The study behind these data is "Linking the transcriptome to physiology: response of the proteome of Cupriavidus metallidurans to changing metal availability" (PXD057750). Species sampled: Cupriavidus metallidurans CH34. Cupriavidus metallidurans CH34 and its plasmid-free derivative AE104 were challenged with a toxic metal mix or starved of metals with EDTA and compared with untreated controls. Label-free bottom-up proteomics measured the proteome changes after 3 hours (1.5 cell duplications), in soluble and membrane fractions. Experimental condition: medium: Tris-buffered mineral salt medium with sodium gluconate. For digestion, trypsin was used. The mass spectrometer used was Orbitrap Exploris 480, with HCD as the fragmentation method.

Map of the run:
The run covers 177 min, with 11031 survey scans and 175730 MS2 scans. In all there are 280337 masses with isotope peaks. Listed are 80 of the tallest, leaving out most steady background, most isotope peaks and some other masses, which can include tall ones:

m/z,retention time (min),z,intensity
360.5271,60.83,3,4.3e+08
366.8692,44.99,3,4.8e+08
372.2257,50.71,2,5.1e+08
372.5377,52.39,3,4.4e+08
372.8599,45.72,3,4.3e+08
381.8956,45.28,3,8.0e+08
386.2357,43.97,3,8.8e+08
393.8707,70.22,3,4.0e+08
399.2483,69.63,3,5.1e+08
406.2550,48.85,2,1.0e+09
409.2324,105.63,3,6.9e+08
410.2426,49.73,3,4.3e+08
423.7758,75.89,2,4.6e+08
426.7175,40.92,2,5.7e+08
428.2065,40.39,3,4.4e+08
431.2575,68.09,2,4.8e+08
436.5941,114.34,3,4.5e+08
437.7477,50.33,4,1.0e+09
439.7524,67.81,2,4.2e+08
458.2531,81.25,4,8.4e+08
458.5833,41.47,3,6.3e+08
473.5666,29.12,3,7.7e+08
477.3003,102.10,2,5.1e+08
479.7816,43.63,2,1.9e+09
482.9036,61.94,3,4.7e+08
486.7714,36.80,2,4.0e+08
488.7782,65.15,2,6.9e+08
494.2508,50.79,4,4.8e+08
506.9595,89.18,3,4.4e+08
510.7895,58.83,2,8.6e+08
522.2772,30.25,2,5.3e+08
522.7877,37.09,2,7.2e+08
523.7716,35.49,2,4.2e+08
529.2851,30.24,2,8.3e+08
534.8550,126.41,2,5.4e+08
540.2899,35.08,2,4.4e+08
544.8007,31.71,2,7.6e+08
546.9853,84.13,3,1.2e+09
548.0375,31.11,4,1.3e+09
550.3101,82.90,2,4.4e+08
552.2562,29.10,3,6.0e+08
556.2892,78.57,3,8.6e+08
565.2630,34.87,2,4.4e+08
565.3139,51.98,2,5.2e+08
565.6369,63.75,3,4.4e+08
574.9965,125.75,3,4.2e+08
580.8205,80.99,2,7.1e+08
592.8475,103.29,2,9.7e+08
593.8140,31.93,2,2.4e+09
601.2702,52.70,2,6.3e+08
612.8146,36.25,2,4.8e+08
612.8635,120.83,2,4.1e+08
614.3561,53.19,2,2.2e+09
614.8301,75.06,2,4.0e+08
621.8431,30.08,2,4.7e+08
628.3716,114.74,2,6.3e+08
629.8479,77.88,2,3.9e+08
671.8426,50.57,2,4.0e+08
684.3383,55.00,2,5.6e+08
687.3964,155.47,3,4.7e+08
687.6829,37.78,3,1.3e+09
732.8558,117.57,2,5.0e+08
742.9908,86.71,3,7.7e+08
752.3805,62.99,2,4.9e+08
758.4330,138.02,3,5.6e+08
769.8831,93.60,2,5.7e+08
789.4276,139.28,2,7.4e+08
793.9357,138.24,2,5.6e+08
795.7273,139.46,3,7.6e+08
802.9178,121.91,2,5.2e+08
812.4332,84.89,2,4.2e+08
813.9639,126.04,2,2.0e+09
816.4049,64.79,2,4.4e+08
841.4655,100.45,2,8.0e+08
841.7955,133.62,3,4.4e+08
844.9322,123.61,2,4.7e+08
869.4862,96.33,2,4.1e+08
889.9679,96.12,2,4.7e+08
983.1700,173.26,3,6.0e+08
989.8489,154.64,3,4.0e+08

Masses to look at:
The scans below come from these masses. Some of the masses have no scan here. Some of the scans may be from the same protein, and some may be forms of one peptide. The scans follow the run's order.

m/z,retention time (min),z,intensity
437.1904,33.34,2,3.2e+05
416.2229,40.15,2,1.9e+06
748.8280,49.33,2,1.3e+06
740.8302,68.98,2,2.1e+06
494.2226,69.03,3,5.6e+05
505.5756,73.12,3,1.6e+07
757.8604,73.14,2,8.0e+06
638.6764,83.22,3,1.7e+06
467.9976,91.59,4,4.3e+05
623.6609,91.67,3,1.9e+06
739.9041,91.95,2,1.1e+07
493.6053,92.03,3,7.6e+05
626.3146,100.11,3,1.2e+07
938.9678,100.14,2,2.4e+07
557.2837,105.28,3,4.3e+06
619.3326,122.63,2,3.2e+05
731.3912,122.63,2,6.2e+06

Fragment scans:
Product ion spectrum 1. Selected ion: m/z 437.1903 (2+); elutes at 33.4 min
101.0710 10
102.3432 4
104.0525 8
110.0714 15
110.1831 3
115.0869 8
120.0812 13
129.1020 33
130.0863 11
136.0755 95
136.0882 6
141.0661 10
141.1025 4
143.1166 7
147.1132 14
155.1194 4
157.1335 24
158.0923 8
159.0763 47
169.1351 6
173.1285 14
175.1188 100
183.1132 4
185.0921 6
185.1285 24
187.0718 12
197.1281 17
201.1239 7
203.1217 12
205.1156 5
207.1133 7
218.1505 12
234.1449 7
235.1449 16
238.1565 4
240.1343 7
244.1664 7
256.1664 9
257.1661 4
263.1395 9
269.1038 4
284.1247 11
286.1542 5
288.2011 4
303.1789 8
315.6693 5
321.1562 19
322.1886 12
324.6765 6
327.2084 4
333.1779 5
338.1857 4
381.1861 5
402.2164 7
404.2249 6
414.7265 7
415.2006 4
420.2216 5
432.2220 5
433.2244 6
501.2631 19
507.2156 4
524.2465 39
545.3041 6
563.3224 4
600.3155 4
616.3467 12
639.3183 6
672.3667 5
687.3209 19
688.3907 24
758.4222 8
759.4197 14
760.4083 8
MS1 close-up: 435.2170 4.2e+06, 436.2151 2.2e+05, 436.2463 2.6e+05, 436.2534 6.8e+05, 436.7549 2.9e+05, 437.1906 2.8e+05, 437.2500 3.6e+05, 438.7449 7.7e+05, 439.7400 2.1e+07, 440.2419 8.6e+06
Peak labels:
  175.1188 y1 +R
  524.2465 y4 +SFD
  687.3209 y5 +Y
  187.0718 b2 +DA
  158.0923 y1-NH3
  507.2156 y4-NH3
  159.0763 a2
  120.0812 Imm-F
  136.0755 Imm-Y
Call: DAYSFDR, probability 75%; alternatively another sequence or form, probability 25%

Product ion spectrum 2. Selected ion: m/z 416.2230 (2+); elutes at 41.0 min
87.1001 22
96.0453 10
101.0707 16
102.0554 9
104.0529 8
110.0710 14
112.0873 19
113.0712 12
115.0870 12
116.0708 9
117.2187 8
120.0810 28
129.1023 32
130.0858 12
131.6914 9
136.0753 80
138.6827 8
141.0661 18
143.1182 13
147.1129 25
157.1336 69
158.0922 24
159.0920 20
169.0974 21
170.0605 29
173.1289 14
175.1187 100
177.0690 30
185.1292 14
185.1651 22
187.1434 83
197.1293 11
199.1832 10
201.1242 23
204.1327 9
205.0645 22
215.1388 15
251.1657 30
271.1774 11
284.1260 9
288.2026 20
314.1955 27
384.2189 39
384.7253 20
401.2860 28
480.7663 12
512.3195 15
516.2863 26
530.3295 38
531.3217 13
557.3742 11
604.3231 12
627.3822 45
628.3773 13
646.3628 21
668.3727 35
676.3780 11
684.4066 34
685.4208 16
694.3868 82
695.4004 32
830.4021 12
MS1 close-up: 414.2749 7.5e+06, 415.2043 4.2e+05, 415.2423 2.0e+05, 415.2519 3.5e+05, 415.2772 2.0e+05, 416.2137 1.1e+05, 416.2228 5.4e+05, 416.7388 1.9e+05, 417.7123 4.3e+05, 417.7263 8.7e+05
Peak labels:
  175.1187 y1 +R
  288.2026 y2 +L
  401.2860 y3 +L
  530.3295 y4 +E
  627.3822 y5 +P
  314.1955 y5++
  684.4066 y6 +G
  205.0645 b2 +M[Oxidation]G
  158.0922 y1-NH3
  271.1774 y2-NH3
  512.3195 y4-H2O
  141.0661 b2-CH4SO
  177.0690 a2
  284.1260 int. GPE
  102.0554 Imm-E
  104.0529 Imm-M
  112.0873 Imm-R-NH3
Call: M[Oxidation]GPELLR, probability 95%

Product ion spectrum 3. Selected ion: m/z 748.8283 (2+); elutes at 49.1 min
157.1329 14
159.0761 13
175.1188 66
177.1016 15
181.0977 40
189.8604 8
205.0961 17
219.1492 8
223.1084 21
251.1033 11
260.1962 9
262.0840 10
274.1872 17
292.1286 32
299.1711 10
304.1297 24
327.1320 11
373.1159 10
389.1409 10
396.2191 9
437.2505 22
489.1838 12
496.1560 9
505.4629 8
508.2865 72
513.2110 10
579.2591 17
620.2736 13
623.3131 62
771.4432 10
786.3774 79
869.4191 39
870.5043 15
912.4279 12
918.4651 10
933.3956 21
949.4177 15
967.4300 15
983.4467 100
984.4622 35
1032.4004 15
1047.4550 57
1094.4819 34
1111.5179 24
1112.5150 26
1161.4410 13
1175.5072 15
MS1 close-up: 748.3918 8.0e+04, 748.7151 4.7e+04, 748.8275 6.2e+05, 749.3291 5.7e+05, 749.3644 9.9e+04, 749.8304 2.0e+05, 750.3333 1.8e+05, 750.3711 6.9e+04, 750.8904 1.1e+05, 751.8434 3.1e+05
Peak labels:
  175.1188 y1 +R
  274.1872 y2 +V
  437.2505 y3 +Y
  508.2865 y4 +A
  623.3131 y5 +D
  786.3774 y6 +Y
  1047.4550 y8 +NM[Oxidation]
  1175.5072 y9 +Q
  159.0761 b2 +AS
  869.4191 y7-CH4SO
  1111.5179 y9-CH4SO
  579.2591 y9-H2O++
  304.1297 b3-H2O
  223.1084 int. SY-CO
  251.1033 int. SY
  262.0840 int. NM[Oxidation]
  292.1286 int. YQ
  1112.5150 y9-CH4SO isotope
Call: ASYQNM[Oxidation]YDAYVR, probability 99%

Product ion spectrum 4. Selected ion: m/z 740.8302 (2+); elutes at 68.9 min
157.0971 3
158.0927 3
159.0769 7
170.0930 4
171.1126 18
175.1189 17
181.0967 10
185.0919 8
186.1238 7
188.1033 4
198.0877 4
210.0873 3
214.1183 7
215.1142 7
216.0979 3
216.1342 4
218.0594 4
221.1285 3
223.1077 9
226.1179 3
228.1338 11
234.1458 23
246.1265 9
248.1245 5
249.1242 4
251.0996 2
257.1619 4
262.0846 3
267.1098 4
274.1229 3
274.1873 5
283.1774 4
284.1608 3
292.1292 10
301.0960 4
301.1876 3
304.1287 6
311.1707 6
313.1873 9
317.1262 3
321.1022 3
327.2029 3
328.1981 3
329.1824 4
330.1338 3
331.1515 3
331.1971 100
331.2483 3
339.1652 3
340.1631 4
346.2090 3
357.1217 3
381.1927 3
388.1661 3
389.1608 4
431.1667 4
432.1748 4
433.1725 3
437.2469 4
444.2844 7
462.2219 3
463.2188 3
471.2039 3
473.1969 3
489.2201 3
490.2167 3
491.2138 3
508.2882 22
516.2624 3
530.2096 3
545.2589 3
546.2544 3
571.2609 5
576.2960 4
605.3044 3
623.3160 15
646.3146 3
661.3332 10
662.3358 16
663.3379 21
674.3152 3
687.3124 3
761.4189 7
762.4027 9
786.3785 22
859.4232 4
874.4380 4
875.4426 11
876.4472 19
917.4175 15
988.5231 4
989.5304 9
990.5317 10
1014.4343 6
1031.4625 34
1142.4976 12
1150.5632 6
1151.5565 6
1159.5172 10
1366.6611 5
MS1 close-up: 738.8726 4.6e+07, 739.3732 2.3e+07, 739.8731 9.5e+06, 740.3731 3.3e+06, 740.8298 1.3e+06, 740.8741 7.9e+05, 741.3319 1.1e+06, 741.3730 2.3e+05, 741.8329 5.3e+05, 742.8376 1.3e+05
Compared with scan 3, this peptide measures about 16.00 Da lighter. The peaks in common include scan 3's b2, y1, y2, y3, y4, y5 and y6. Moved by the same mass: that scan's y8 to 1031.4625, y9 to 1159.5172.
Peak labels:
  175.1189 y1 +R
  274.1873 y2 +V
  437.2469 y3 +Y
  508.2882 y4 +A
  623.3160 y5 +D
  786.3785 y6 +Y
  917.4175 y7 +M
  1031.4625 y8 +N
  1159.5172 y9 +Q
  159.0769 b2 +AS
  158.0927 y1-NH3
  257.1619 y2-NH3
  605.3044 y5-H2O
  1014.4343 y8-NH3
  1142.4976 y9-NH3
  571.2609 y9-H2O++
  304.1287 b3-H2O
  433.1725 b4-NH3
Call: ASYQNMYDAYVR, probability 99%

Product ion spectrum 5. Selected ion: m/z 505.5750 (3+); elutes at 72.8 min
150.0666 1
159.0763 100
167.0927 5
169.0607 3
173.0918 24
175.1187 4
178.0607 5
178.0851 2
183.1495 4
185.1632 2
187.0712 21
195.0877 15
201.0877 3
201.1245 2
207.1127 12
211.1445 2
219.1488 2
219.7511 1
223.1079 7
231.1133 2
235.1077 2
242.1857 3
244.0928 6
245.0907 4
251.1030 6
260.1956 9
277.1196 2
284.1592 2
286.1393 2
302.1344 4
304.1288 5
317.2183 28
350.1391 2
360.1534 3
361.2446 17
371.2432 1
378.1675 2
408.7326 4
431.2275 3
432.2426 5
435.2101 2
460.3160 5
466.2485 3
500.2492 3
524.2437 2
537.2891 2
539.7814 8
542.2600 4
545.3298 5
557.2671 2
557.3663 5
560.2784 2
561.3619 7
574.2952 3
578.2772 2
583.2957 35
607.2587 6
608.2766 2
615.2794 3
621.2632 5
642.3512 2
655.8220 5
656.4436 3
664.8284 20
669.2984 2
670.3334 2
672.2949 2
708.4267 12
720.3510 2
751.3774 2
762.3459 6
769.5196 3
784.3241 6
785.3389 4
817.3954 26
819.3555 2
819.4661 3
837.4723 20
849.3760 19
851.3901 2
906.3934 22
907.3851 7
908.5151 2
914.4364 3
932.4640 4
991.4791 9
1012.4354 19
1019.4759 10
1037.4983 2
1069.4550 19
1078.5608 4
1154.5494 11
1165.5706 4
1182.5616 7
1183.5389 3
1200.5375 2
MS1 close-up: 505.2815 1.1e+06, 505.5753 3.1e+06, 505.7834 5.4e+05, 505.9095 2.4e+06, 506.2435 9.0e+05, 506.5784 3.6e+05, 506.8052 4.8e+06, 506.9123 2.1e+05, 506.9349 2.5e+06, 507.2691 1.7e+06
Peak labels:
  260.1956 y2 +LK
  317.2183 y3 +G
  432.2426 y4 +D
  545.3298 y5 +I
  408.7326 y7++ +RD
  466.2485 y8++ +D
  1078.5608 y9 +F
  539.7814 y9++
  583.2957 y10++ +S
  664.8284 y11++ +Y
  187.0712 b2 +DA
  350.1391 b3 +Y
  242.1857 y2-H2O
  642.3512 y6-H2O
  574.2952 y10-H2O++
  655.8220 y11-H2O++
  169.0607 b2-H2O
  159.0763 a2
  286.1393 int. IDG
  500.2492 int. DRDI
Call: DAYSFDRDIDGLK, probability 99%
Probable co-eluting peptide: TAEFTVTLK/2 at m/z 505.28, with b2 173.0918, b3 302.1344, y3 361.2446, y4 460.3160, y5 561.3619, y6 708.4267, y7 837.4723, y8 908.5151

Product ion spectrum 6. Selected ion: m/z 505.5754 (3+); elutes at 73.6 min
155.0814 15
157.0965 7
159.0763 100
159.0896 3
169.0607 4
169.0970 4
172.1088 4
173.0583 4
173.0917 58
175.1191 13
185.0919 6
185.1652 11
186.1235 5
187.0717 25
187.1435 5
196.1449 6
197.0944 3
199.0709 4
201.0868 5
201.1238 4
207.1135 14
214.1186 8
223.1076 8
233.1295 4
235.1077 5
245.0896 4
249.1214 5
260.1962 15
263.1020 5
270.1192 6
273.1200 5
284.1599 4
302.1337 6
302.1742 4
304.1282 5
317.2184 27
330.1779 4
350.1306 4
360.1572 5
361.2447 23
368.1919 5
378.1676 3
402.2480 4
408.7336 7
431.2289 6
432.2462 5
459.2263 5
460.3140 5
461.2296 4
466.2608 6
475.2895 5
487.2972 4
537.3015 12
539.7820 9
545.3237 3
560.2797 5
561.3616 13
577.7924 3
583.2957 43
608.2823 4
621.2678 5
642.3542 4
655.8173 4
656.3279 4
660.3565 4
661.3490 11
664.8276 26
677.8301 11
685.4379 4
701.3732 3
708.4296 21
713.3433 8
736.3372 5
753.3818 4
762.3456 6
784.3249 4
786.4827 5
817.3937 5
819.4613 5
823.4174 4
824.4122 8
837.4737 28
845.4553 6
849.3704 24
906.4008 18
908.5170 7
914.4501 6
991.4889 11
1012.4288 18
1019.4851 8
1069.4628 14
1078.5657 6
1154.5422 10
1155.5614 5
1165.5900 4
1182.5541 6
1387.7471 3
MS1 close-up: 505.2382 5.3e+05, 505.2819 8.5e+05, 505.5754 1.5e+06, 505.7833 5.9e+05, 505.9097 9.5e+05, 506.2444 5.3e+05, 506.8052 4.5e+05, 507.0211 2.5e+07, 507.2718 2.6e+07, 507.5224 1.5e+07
The same precursor as scan 5. The peaks in common include that scan's y3, y4, y5, y7++, y9, y9++, y10++ and y11++.
Peak labels:
  260.1962 y2 +LK
  317.2184 y3 +G
  432.2462 y4 +D
  545.3237 y5 +I
  660.3565 y6 +D
  408.7336 y7++ +R
  1078.5657 y9 +FD
  539.7820 y9++
  1165.5900 y10 +S
  583.2957 y10++
  664.8276 y11++ +Y
  187.0717 b2 +DA
  350.1306 b3 +Y
  642.3542 y6-H2O
  914.4501 y8-NH3
  655.8173 y11-H2O++
  169.0607 b2-H2O
  159.0763 a2
Call: DAYSFDRDIDGLK, probability 99%
Probable co-eluting peptide: TAEFTVTLK/2 at m/z 505.28, with b2 173.0917, b3 302.1337, y3 361.2447, y4 460.3140, y5 561.3616, y6 708.4296, y7 837.4737

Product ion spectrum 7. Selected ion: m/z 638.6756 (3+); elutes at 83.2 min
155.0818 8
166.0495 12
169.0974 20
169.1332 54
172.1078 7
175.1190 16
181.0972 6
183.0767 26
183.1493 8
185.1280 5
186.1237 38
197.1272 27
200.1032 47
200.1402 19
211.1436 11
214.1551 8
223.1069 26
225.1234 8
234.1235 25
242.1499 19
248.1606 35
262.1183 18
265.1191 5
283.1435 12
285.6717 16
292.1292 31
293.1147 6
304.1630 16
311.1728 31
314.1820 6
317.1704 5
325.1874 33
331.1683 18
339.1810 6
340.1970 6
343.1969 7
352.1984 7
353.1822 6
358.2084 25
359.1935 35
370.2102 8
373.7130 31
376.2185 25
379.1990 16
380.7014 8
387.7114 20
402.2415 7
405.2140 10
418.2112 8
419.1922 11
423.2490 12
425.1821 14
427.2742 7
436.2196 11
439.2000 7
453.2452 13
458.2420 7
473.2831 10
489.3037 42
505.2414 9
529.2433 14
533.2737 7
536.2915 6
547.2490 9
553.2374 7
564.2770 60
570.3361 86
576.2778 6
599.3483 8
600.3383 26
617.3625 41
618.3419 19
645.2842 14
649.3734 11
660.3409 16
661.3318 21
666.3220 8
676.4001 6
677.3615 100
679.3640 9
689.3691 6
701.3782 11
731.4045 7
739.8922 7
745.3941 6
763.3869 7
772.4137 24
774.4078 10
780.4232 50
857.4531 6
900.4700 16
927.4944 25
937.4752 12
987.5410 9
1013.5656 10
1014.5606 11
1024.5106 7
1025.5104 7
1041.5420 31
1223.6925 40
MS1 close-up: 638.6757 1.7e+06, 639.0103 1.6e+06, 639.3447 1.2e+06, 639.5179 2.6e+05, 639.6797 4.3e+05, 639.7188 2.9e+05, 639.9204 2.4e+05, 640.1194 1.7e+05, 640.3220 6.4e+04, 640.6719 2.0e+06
Peak labels:
  248.1606 y2 +TK
  376.2185 y3 +Q
  489.3037 y4 +I
  617.3625 y5 +Q
  780.4232 y6 +Y
  927.4944 y7 +F
  1041.5420 y8 +N
  436.2196 b3 +SYK[Carbamidomethyl]
  564.2770 b4 +Q
  677.3615 b5 +L
  339.1810 b5++
  774.4078 b6 +P
  387.7114 b6++
  358.2084 y3-H2O
  359.1935 y3-NH3
  599.3483 y5-H2O
  600.3383 y5-NH3
  1024.5106 y8-NH3
  418.2112 b3-H2O
  419.1922 b3-NH3
  547.2490 b4-NH3
  660.3409 b5-NH3
  379.1990 b6-NH3++
  223.1069 a2
  311.1728 int. PVN
  325.1874 int. IQT-H2O
  343.1969 int. IQT
  370.2102 int. QIQ
  405.2140 int. YQI
  425.1821 int. NFY
  439.2000 int. FYQ
  458.2420 int. PVNF
  533.2737 int. YQIQ
  553.2374 int. NFYQ
  1025.5104 y8-NH3 isotope
Call: SYK[Carbamidomethyl]QLPVNFYQIQTK, probability 45%; alternatively [Carbamidomethyl]-SYKQLPVNFYQIQTK, probability 30%; alternatively another sequence or form, probability 25%

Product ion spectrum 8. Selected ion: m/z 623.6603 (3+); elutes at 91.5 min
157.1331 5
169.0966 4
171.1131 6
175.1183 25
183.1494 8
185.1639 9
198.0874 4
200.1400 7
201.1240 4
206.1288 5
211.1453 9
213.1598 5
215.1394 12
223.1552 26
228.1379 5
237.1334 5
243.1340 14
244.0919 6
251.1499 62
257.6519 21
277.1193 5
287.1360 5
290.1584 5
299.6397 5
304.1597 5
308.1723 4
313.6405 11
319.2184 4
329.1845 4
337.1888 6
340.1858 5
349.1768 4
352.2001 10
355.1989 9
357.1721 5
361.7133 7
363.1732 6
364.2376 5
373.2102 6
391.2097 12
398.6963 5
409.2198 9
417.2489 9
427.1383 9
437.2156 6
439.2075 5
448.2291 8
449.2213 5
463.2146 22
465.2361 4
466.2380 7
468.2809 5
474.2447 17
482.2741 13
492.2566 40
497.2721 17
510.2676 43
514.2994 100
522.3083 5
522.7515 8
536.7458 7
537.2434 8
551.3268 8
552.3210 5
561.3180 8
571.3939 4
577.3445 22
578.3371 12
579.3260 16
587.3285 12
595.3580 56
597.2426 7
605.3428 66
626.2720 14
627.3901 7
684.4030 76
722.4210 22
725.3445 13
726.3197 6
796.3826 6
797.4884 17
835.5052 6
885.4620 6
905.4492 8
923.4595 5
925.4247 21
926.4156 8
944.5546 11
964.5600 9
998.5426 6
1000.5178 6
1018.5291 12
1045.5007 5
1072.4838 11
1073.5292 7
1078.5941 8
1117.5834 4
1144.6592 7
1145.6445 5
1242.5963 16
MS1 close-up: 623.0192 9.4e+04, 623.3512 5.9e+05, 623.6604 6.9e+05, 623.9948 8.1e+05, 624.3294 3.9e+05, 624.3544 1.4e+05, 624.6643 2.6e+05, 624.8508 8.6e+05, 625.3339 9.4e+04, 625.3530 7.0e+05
Peak labels:
  175.1183 y1 +R
  304.1597 y2 +E
  417.2489 y3 +L
  514.2994 y4 +P
  257.6519 y4++
  627.3901 y5 +I
  684.4030 y6 +G
  797.4884 y7 +L
  944.5546 y8 +F
  200.1400 b2 +AK
  626.2720 b5 +C[Carbamidomethyl]EH
  313.6405 b5++
  725.3445 b6 +V
  363.1732 b6++
  796.3826 b7 +A
  398.6963 b7++
  925.4247 b8 +E
  463.2146 b8++
  1072.4838 b9 +F
  536.7458 b9++
  1242.5963 b11 +LG
  287.1360 y2-NH3
  497.2721 y4-NH3
  308.1723 int. HVA
  340.1858 int. PLE
  427.1383 int. C[Carbamidomethyl]EH
  437.2156 int. EHVA
  537.2434 b9++ isotope
Call: AKC[Carbamidomethyl]EHVAEFLGIPLER, probability 99%

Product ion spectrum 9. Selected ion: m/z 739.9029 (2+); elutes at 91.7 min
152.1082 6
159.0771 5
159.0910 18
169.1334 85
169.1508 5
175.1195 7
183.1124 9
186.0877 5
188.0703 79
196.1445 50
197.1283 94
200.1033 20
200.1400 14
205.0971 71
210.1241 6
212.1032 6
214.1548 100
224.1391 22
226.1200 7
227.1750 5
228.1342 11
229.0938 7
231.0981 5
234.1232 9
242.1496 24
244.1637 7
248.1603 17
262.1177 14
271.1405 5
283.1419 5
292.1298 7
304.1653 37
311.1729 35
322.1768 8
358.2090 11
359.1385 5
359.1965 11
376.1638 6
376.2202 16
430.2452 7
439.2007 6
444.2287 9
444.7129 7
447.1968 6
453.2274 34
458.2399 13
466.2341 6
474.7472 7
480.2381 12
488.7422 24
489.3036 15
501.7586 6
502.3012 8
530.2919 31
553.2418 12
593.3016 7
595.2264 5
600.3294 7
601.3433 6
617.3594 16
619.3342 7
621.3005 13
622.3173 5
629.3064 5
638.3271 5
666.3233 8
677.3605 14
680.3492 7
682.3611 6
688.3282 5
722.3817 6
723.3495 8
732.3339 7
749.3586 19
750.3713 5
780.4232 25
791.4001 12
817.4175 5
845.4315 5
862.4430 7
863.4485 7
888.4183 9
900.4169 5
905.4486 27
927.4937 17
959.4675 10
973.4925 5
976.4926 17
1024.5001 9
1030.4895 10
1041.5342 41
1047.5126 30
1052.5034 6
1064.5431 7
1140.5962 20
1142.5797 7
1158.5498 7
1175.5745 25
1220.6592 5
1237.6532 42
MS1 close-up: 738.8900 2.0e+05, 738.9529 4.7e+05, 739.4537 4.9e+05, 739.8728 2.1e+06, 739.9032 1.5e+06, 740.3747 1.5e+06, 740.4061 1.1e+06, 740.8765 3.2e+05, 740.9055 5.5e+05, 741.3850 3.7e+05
Peak labels:
  248.1603 y2 +TK
  376.2202 y3 +Q
  489.3036 y4 +I
  617.3594 y5 +Q
  780.4232 y6 +Y
  927.4937 y7 +F
  1041.5342 y8 +N
  1140.5962 y9 +V
  1237.6532 y10 +P
  619.3342 y10++
  242.1496 b2 +QL
  862.4430 b7
  358.2090 y3-H2O
  359.1965 y3-NH3
  600.3294 y5-NH3
  1024.5001 y8-NH3
  224.1391 b2-H2O
  322.1768 b3-NH3
  682.3611 b6-NH3
  214.1548 a2
  311.1729 int. PVN
  458.2399 int. PVNF
  553.2418 int. NFYQ
  621.3005 int. PVNFY
  749.3586 int. PVNFYQ
  863.4485 b7 isotope
Call: QLPVNFYQIQTK, probability 99%

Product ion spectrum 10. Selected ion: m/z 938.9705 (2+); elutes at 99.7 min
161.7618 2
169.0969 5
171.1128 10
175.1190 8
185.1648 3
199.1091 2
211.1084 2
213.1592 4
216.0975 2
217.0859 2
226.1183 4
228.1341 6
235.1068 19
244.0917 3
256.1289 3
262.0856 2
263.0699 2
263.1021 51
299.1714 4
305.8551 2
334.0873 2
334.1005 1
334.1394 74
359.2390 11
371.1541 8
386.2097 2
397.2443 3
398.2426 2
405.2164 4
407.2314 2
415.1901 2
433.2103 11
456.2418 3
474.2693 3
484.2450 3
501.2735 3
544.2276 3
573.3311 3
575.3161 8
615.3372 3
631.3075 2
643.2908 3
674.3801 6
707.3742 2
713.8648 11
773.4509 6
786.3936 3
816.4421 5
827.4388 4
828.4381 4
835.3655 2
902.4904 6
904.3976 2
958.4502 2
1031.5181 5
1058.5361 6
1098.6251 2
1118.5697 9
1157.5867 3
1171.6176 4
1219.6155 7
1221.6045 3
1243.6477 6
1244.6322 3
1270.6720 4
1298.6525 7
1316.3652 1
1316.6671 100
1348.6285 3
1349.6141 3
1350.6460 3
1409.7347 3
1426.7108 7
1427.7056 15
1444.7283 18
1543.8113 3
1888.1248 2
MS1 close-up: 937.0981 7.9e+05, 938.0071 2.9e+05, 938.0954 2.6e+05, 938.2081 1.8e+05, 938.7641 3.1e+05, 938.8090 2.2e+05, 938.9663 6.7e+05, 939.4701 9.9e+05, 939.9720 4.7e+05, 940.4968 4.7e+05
Peak labels:
  175.1190 y1 +R
  359.2390 y3 +IA
  474.2693 y4 +D
  575.3161 y5 +T
  674.3801 y6 +V
  773.4509 y7 +V
  902.4904 y8 +E
  1118.5697 y10 +SE
  1219.6155 y11 +T
  1316.6671 y12 +P
  1444.7283 y13 +Q
  1543.8113 y14 +V
  263.1021 b2 +DF
  334.1394 b3 +A
  433.2103 b4 +V
  1298.6525 y12-H2O
  1426.7108 y13-H2O
  1427.7056 y13-NH3
  713.8648 y13-H2O++
  235.1068 a2
  171.1128 int. AV
  199.1091 int. PT
  226.1183 int. QP
  228.1341 int. VQ
  299.1714 int. AVQ
  544.2276 int. PTSEE
  643.2908 int. PTSEEV
Call: DFAVQPTSEEVVTDIAR, probability 99%

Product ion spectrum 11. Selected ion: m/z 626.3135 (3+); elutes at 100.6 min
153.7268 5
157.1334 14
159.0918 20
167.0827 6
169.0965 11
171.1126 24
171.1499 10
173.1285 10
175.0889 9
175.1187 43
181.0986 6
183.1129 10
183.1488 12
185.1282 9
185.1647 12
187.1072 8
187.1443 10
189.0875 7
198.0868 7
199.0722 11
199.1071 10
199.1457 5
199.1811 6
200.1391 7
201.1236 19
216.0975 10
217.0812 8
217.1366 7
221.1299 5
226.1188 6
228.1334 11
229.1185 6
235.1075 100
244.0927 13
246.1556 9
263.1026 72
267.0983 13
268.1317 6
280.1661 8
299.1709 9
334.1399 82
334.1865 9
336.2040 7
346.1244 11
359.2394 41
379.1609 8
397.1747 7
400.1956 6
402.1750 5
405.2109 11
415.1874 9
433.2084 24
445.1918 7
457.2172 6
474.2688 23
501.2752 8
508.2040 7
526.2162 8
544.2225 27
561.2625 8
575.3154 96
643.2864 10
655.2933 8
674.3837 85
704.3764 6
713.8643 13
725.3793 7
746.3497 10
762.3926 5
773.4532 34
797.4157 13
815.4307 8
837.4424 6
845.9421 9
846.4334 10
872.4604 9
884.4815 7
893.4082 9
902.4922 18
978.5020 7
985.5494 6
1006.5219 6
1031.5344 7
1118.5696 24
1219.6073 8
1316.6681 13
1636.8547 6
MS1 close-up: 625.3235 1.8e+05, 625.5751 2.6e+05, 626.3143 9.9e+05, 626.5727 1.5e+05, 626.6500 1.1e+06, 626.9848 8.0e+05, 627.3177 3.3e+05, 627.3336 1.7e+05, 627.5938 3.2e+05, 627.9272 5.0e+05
The same neutral mass as scan 10, at another charge. Shared peaks include that scan's y4, y5, y6, y7, y8, y10, y11 and y12.
Peak labels:
  175.1187 y1 +R
  246.1556 y2 +A
  359.2394 y3 +I
  474.2688 y4 +D
  575.3154 y5 +T
  674.3837 y6 +V
  773.4532 y7 +V
  902.4922 y8 +E
  1031.5344 y9 +E
  1118.5696 y10 +S
  1219.6073 y11 +T
  1316.6681 y12 +P
  263.1026 b2 +DF
  334.1399 b3 +A
  433.2084 b4 +V
  561.2625 b5 +Q
  884.4815 y8-H2O
  713.8643 y13-H2O++
  235.1075 a2
  405.2109 a4
  157.1334 int. IA-CO
  171.1126 int. AV
  171.1499 int. VV-CO
  173.1285 int. VT-CO
  181.0986 int. PT-H2O
  183.1129 int. VT-H2O
  185.1282 int. IA
  189.0875 int. TS
  199.0722 int. SE-H2O
  199.1071 int. PT
  199.1457 int. VV
  200.1391 int. VQ-CO
  201.1236 int. VT
  217.0812 int. SE
  226.1188 int. QP
  228.1334 int. VQ
  229.1185 int. EV
  299.1709 int. AVQ
  346.1244 int. SEE
  445.1918 int. SEEV
  544.2225 int. PTSEE
Call: DFAVQPTSEEVVTDIAR, probability 99%

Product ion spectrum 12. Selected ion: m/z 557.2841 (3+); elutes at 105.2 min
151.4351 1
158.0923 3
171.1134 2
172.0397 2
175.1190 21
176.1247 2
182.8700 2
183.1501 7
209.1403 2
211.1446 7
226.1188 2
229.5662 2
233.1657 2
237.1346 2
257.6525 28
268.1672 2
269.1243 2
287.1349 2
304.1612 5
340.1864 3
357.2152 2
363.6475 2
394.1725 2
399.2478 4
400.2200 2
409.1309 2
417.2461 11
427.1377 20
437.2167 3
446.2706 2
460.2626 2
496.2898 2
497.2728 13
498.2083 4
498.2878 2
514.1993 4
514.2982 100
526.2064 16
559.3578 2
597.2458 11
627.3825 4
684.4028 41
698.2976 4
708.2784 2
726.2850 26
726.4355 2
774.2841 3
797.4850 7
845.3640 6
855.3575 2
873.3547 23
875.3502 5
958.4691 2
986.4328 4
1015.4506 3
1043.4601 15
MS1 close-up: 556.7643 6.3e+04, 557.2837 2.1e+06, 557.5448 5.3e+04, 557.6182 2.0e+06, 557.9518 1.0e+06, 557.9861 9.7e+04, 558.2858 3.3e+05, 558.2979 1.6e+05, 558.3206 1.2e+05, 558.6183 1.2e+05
Relative to scan 8, the neutral mass is about 199.13 Da lighter. The peaks in common include scan 8's y1, y2, y3, y4, y4++, y5, y6 and y7. Shifted by that mass, divided by the ion's charge: scan 8's b5 to 427.1377 (b3 here), b6 to 526.2064 (b4 here), b7 to 597.2458 (b5 here), b8 to 726.2850 (b6 here), b8++ to 363.6475 (b6++ here).
Peak labels:
  175.1190 y1 +R
  304.1612 y2 +E
  417.2461 y3 +L
  514.2982 y4 +P
  257.6525 y4++
  627.3825 y5 +I
  684.4028 y6 +G
  797.4850 y7 +L
  399.2478 y7++
  427.1377 b3 +C[Carbamidomethyl]EH
  526.2064 b4 +V
  597.2458 b5 +A
  726.2850 b6 +E
  363.6475 b6++
  873.3547 b7 +F
  986.4328 b8 +L
  1043.4601 b9 +G
  158.0923 y1-NH3
  287.1349 y2-NH3
  400.2200 y3-NH3
  496.2898 y4-H2O
  497.2728 y4-NH3
  409.1309 b3-H2O
  708.2784 b6-H2O
  498.2083 a4
  845.3640 a7
  171.1134 int. VA
  183.1501 int. IP-CO
  209.1403 int. HV-CO
  211.1446 int. IP
  237.1346 int. HV
  268.1672 int. GIP
  340.1864 int. PLE
  437.2167 int. EHVA
  176.1247 y1 isotope
Call: C[Carbamidomethyl]EHVAEFLGIPLER, probability 99%

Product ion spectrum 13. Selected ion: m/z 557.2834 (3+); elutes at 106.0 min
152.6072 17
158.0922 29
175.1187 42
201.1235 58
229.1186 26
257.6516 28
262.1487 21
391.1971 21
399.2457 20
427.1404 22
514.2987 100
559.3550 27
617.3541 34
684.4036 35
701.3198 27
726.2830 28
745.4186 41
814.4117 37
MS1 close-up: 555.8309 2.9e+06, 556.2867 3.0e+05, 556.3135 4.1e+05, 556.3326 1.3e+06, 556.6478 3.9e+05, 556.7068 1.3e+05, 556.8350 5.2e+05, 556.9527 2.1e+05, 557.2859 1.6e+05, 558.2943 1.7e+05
The same precursor as scan 12. The peaks in common include scan 12's b3, b6, y1, y4, y4++, y6 and y7++.
Peak labels:
  175.1187 y1 +R
  514.2987 y4 +PLE
  257.6516 y4++
  684.4036 y6 +GI
  399.2457 y7++ +L
  427.1404 b3 +C[Carbamidomethyl]EH
  726.2830 b6 +VAE
  158.0922 y1-NH3
Call: C[Carbamidomethyl]EHVAEFLGIPLER, probability 90%

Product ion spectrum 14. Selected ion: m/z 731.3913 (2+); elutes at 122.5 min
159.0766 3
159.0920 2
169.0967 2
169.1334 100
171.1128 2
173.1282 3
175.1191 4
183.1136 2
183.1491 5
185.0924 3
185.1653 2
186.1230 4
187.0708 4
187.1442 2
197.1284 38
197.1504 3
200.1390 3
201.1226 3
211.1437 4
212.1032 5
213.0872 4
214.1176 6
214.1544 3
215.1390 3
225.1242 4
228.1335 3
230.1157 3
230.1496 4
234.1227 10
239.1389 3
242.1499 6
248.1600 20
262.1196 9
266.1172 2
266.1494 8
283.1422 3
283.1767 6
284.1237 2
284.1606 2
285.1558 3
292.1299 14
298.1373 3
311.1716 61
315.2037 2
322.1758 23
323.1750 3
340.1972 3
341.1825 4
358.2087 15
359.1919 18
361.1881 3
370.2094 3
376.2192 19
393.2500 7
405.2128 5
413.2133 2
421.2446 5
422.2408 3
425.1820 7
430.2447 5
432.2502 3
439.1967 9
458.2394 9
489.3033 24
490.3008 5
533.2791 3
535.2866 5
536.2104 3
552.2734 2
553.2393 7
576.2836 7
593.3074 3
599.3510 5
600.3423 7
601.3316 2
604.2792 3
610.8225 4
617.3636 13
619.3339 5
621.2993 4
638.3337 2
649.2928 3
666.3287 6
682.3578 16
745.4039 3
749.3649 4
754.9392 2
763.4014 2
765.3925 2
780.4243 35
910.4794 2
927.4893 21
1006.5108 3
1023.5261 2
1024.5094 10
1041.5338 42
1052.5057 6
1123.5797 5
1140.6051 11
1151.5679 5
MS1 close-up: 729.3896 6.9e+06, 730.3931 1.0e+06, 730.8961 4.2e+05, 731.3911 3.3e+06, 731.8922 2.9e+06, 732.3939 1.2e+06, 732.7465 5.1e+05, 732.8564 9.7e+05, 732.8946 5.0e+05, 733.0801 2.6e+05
Relative to scan 9, the neutral mass is about 17.02 Da lighter. Recurring here: scan 9's y3, y4, y5, y6, y7, y8, y9 and y10++. Shifted by that mass: scan 9's b2 to 225.1242.
Peak labels:
  248.1600 y2 +TK
  376.2192 y3 +Q
  489.3033 y4 +I
  617.3636 y5 +Q
  780.4243 y6 +Y
  927.4893 y7 +F
  1041.5338 y8 +N
  1140.6051 y9 +V
  619.3339 y10++ +P
  225.1242 b2 +[Gln->pyro-Glu]-QL
  322.1758 b3 +P
  421.2446 b4 +V
  535.2866 b5 +N
  682.3578 b6 +F
  230.1496 y2-H2O
  358.2087 y3-H2O
  359.1919 y3-NH3
  599.3510 y5-H2O
  600.3423 y5-NH3
  763.4014 y6-NH3
  1023.5261 y8-H2O
  1024.5094 y8-NH3
  1123.5797 y9-NH3
  610.8225 y10-NH3++
  197.1284 a2
  393.2500 a4
  183.1491 int. LP-CO
  186.1230 int. VN-CO
  211.1437 int. LP
  212.1032 int. QT-H2O
  214.1176 int. VN
  214.1544 int. QI-CO
  230.1157 int. QT
  234.1227 int. NF-CO
  242.1499 int. QI
  262.1196 int. NF
  292.1299 int. YQ
  311.1716 int. PVN
  361.1881 int. VNF
  370.2094 int. QIQ
  405.2128 int. YQI
  425.1820 int. NFY
  439.1967 int. FYQ
  458.2394 int. PVNF
  553.2393 int. NFYQ
  621.2993 int. PVNFY
  749.3649 int. PVNFYQ
Call: [Gln->pyro-Glu]-QLPVNFYQIQTK, probability 99%

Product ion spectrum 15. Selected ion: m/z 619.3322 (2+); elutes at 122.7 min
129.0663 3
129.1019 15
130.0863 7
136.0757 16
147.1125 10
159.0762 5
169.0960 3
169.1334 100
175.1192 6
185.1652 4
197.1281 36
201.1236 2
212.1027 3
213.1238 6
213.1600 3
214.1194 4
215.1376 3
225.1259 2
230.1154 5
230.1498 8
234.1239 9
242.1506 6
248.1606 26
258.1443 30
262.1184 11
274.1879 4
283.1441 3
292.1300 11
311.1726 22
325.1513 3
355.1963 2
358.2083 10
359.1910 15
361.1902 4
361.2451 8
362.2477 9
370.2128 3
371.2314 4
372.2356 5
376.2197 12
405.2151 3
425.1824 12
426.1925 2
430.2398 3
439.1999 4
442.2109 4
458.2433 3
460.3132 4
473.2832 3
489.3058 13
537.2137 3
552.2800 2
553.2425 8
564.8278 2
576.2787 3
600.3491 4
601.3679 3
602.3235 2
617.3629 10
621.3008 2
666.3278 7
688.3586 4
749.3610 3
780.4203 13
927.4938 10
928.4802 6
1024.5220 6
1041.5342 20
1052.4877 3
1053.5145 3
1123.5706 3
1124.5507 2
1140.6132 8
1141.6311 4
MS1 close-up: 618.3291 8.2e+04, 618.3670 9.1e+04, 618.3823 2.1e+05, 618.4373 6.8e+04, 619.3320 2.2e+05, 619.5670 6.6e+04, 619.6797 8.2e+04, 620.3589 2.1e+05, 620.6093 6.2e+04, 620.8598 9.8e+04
Relative to scan 9, this peptide measures about 241.14 Da lighter. Recurring here: that scan's y2, y3, y4, y5, y6, y7, y8 and y9. Moved by the same mass: that scan's b7 to 621.3008 (b5 here).
Peak labels:
  147.1125 y1 +K
  248.1606 y2 +T
  376.2197 y3 +Q
  489.3058 y4 +I
  617.3629 y5 +Q
  780.4203 y6 +Y
  927.4938 y7 +F
  1041.5342 y8 +N
  1140.6132 y9 +V
  197.1281 b2 +PV
  311.1726 b3 +N
  458.2433 b4 +F
  621.3008 b5 +Y
  749.3610 b6 +Q
  129.1019 y1-H2O
  130.0863 y1-NH3
  230.1498 y2-H2O
  358.2083 y3-H2O
  359.1910 y3-NH3
  1024.5220 y8-NH3
  1123.5706 y9-NH3
  169.1334 a2
  212.1027 int. QT-H2O
  214.1194 int. VN
  230.1154 int. QT
  234.1239 int. NF-CO
  242.1506 int. QI
  262.1184 int. NF
  292.1300 int. YQ
  361.1902 int. VNF
  405.2151 int. YQI
  425.1824 int. NFY
  439.1999 int. FYQ
  552.2800 int. FYQI
  553.2425 int. NFYQ
  136.0757 Imm-Y
Call: PVNFYQIQTK, probability 99%

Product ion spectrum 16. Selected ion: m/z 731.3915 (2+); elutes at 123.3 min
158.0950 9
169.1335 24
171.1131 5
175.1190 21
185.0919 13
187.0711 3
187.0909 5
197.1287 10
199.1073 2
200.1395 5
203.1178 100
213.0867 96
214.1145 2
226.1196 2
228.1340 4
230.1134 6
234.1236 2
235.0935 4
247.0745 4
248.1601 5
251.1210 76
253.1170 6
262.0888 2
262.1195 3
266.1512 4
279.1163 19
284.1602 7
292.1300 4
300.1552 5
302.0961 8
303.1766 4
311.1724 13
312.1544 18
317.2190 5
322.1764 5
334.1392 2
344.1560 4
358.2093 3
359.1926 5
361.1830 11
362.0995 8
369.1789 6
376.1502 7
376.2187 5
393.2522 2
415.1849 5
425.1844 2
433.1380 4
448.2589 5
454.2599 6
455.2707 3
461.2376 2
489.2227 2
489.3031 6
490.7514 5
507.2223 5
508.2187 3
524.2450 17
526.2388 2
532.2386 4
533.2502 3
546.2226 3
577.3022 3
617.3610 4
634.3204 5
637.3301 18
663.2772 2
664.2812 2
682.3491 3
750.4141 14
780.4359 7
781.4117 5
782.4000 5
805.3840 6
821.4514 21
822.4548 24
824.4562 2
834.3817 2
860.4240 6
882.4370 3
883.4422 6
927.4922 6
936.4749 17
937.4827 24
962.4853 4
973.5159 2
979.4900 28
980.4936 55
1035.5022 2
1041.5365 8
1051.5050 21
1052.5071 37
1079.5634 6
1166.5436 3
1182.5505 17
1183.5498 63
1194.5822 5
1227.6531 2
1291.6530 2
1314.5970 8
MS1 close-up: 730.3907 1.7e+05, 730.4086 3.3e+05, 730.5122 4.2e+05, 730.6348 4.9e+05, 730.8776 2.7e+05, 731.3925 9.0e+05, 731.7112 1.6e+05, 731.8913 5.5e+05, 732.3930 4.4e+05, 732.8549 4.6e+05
Same precursor as scan 14. Shared peaks include scan 14's b3, b6, y2, y3, y4, y5, y7 and y8.
Peak labels:
  248.1601 y2 +TK
  376.2187 y3 +Q
  489.3031 y4 +I
  617.3610 y5 +Q
  927.4922 y7 +FY
  1041.5365 y8 +N
  322.1764 b3 +[Gln->pyro-Glu]-QLP
  682.3491 b6 +VNF
  358.2093 y3-H2O
  359.1926 y3-NH3
  197.1287 a2
Call: [Gln->pyro-Glu]-QLPVNFYQIQTK, probability 90%

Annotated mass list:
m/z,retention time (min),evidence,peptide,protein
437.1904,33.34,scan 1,DAYSFDR (uncertain),"proS, if the peptide is right"
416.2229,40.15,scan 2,M[Oxidation]GPELLR,proS
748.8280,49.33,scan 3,ASYQNM[Oxidation]YDAYVR,proS
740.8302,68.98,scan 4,ASYQNMYDAYVR,proS
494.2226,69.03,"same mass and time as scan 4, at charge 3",ASYQNMYDAYVR,proS
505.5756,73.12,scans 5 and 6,DAYSFDRDIDGLK,proS
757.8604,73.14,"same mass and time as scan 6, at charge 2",DAYSFDRDIDGLK,proS
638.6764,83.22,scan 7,SYK[Carbamidomethyl]QLPVNFYQIQTK (only a guess),"proS, if the peptide is right"
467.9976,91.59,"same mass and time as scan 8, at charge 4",AKC[Carbamidomethyl]EHVAEFLGIPLER,proS
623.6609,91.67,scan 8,AKC[Carbamidomethyl]EHVAEFLGIPLER,proS
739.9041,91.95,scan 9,QLPVNFYQIQTK,proS
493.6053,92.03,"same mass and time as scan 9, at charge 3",QLPVNFYQIQTK,proS
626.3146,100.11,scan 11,DFAVQPTSEEVVTDIAR,proS
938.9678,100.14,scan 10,DFAVQPTSEEVVTDIAR,proS
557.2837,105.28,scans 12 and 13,C[Carbamidomethyl]EHVAEFLGIPLER,proS
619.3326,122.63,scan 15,PVNFYQIQTK,proS
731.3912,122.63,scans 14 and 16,[Gln->pyro-Glu]-QLPVNFYQIQTK,proS

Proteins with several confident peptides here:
- Scans 2, 3, 4, 5, 6, 8, 9, 10, 11, 12, 13, 14, 15 and 16: 8 peptides of Proline--tRNA ligase (proS, Q1LIQ4). These scans cover residues 89-95, 103-119, 127-138, 159-183 and 261-276 of its 573 residues. Scans 1 and 7 may belong here too.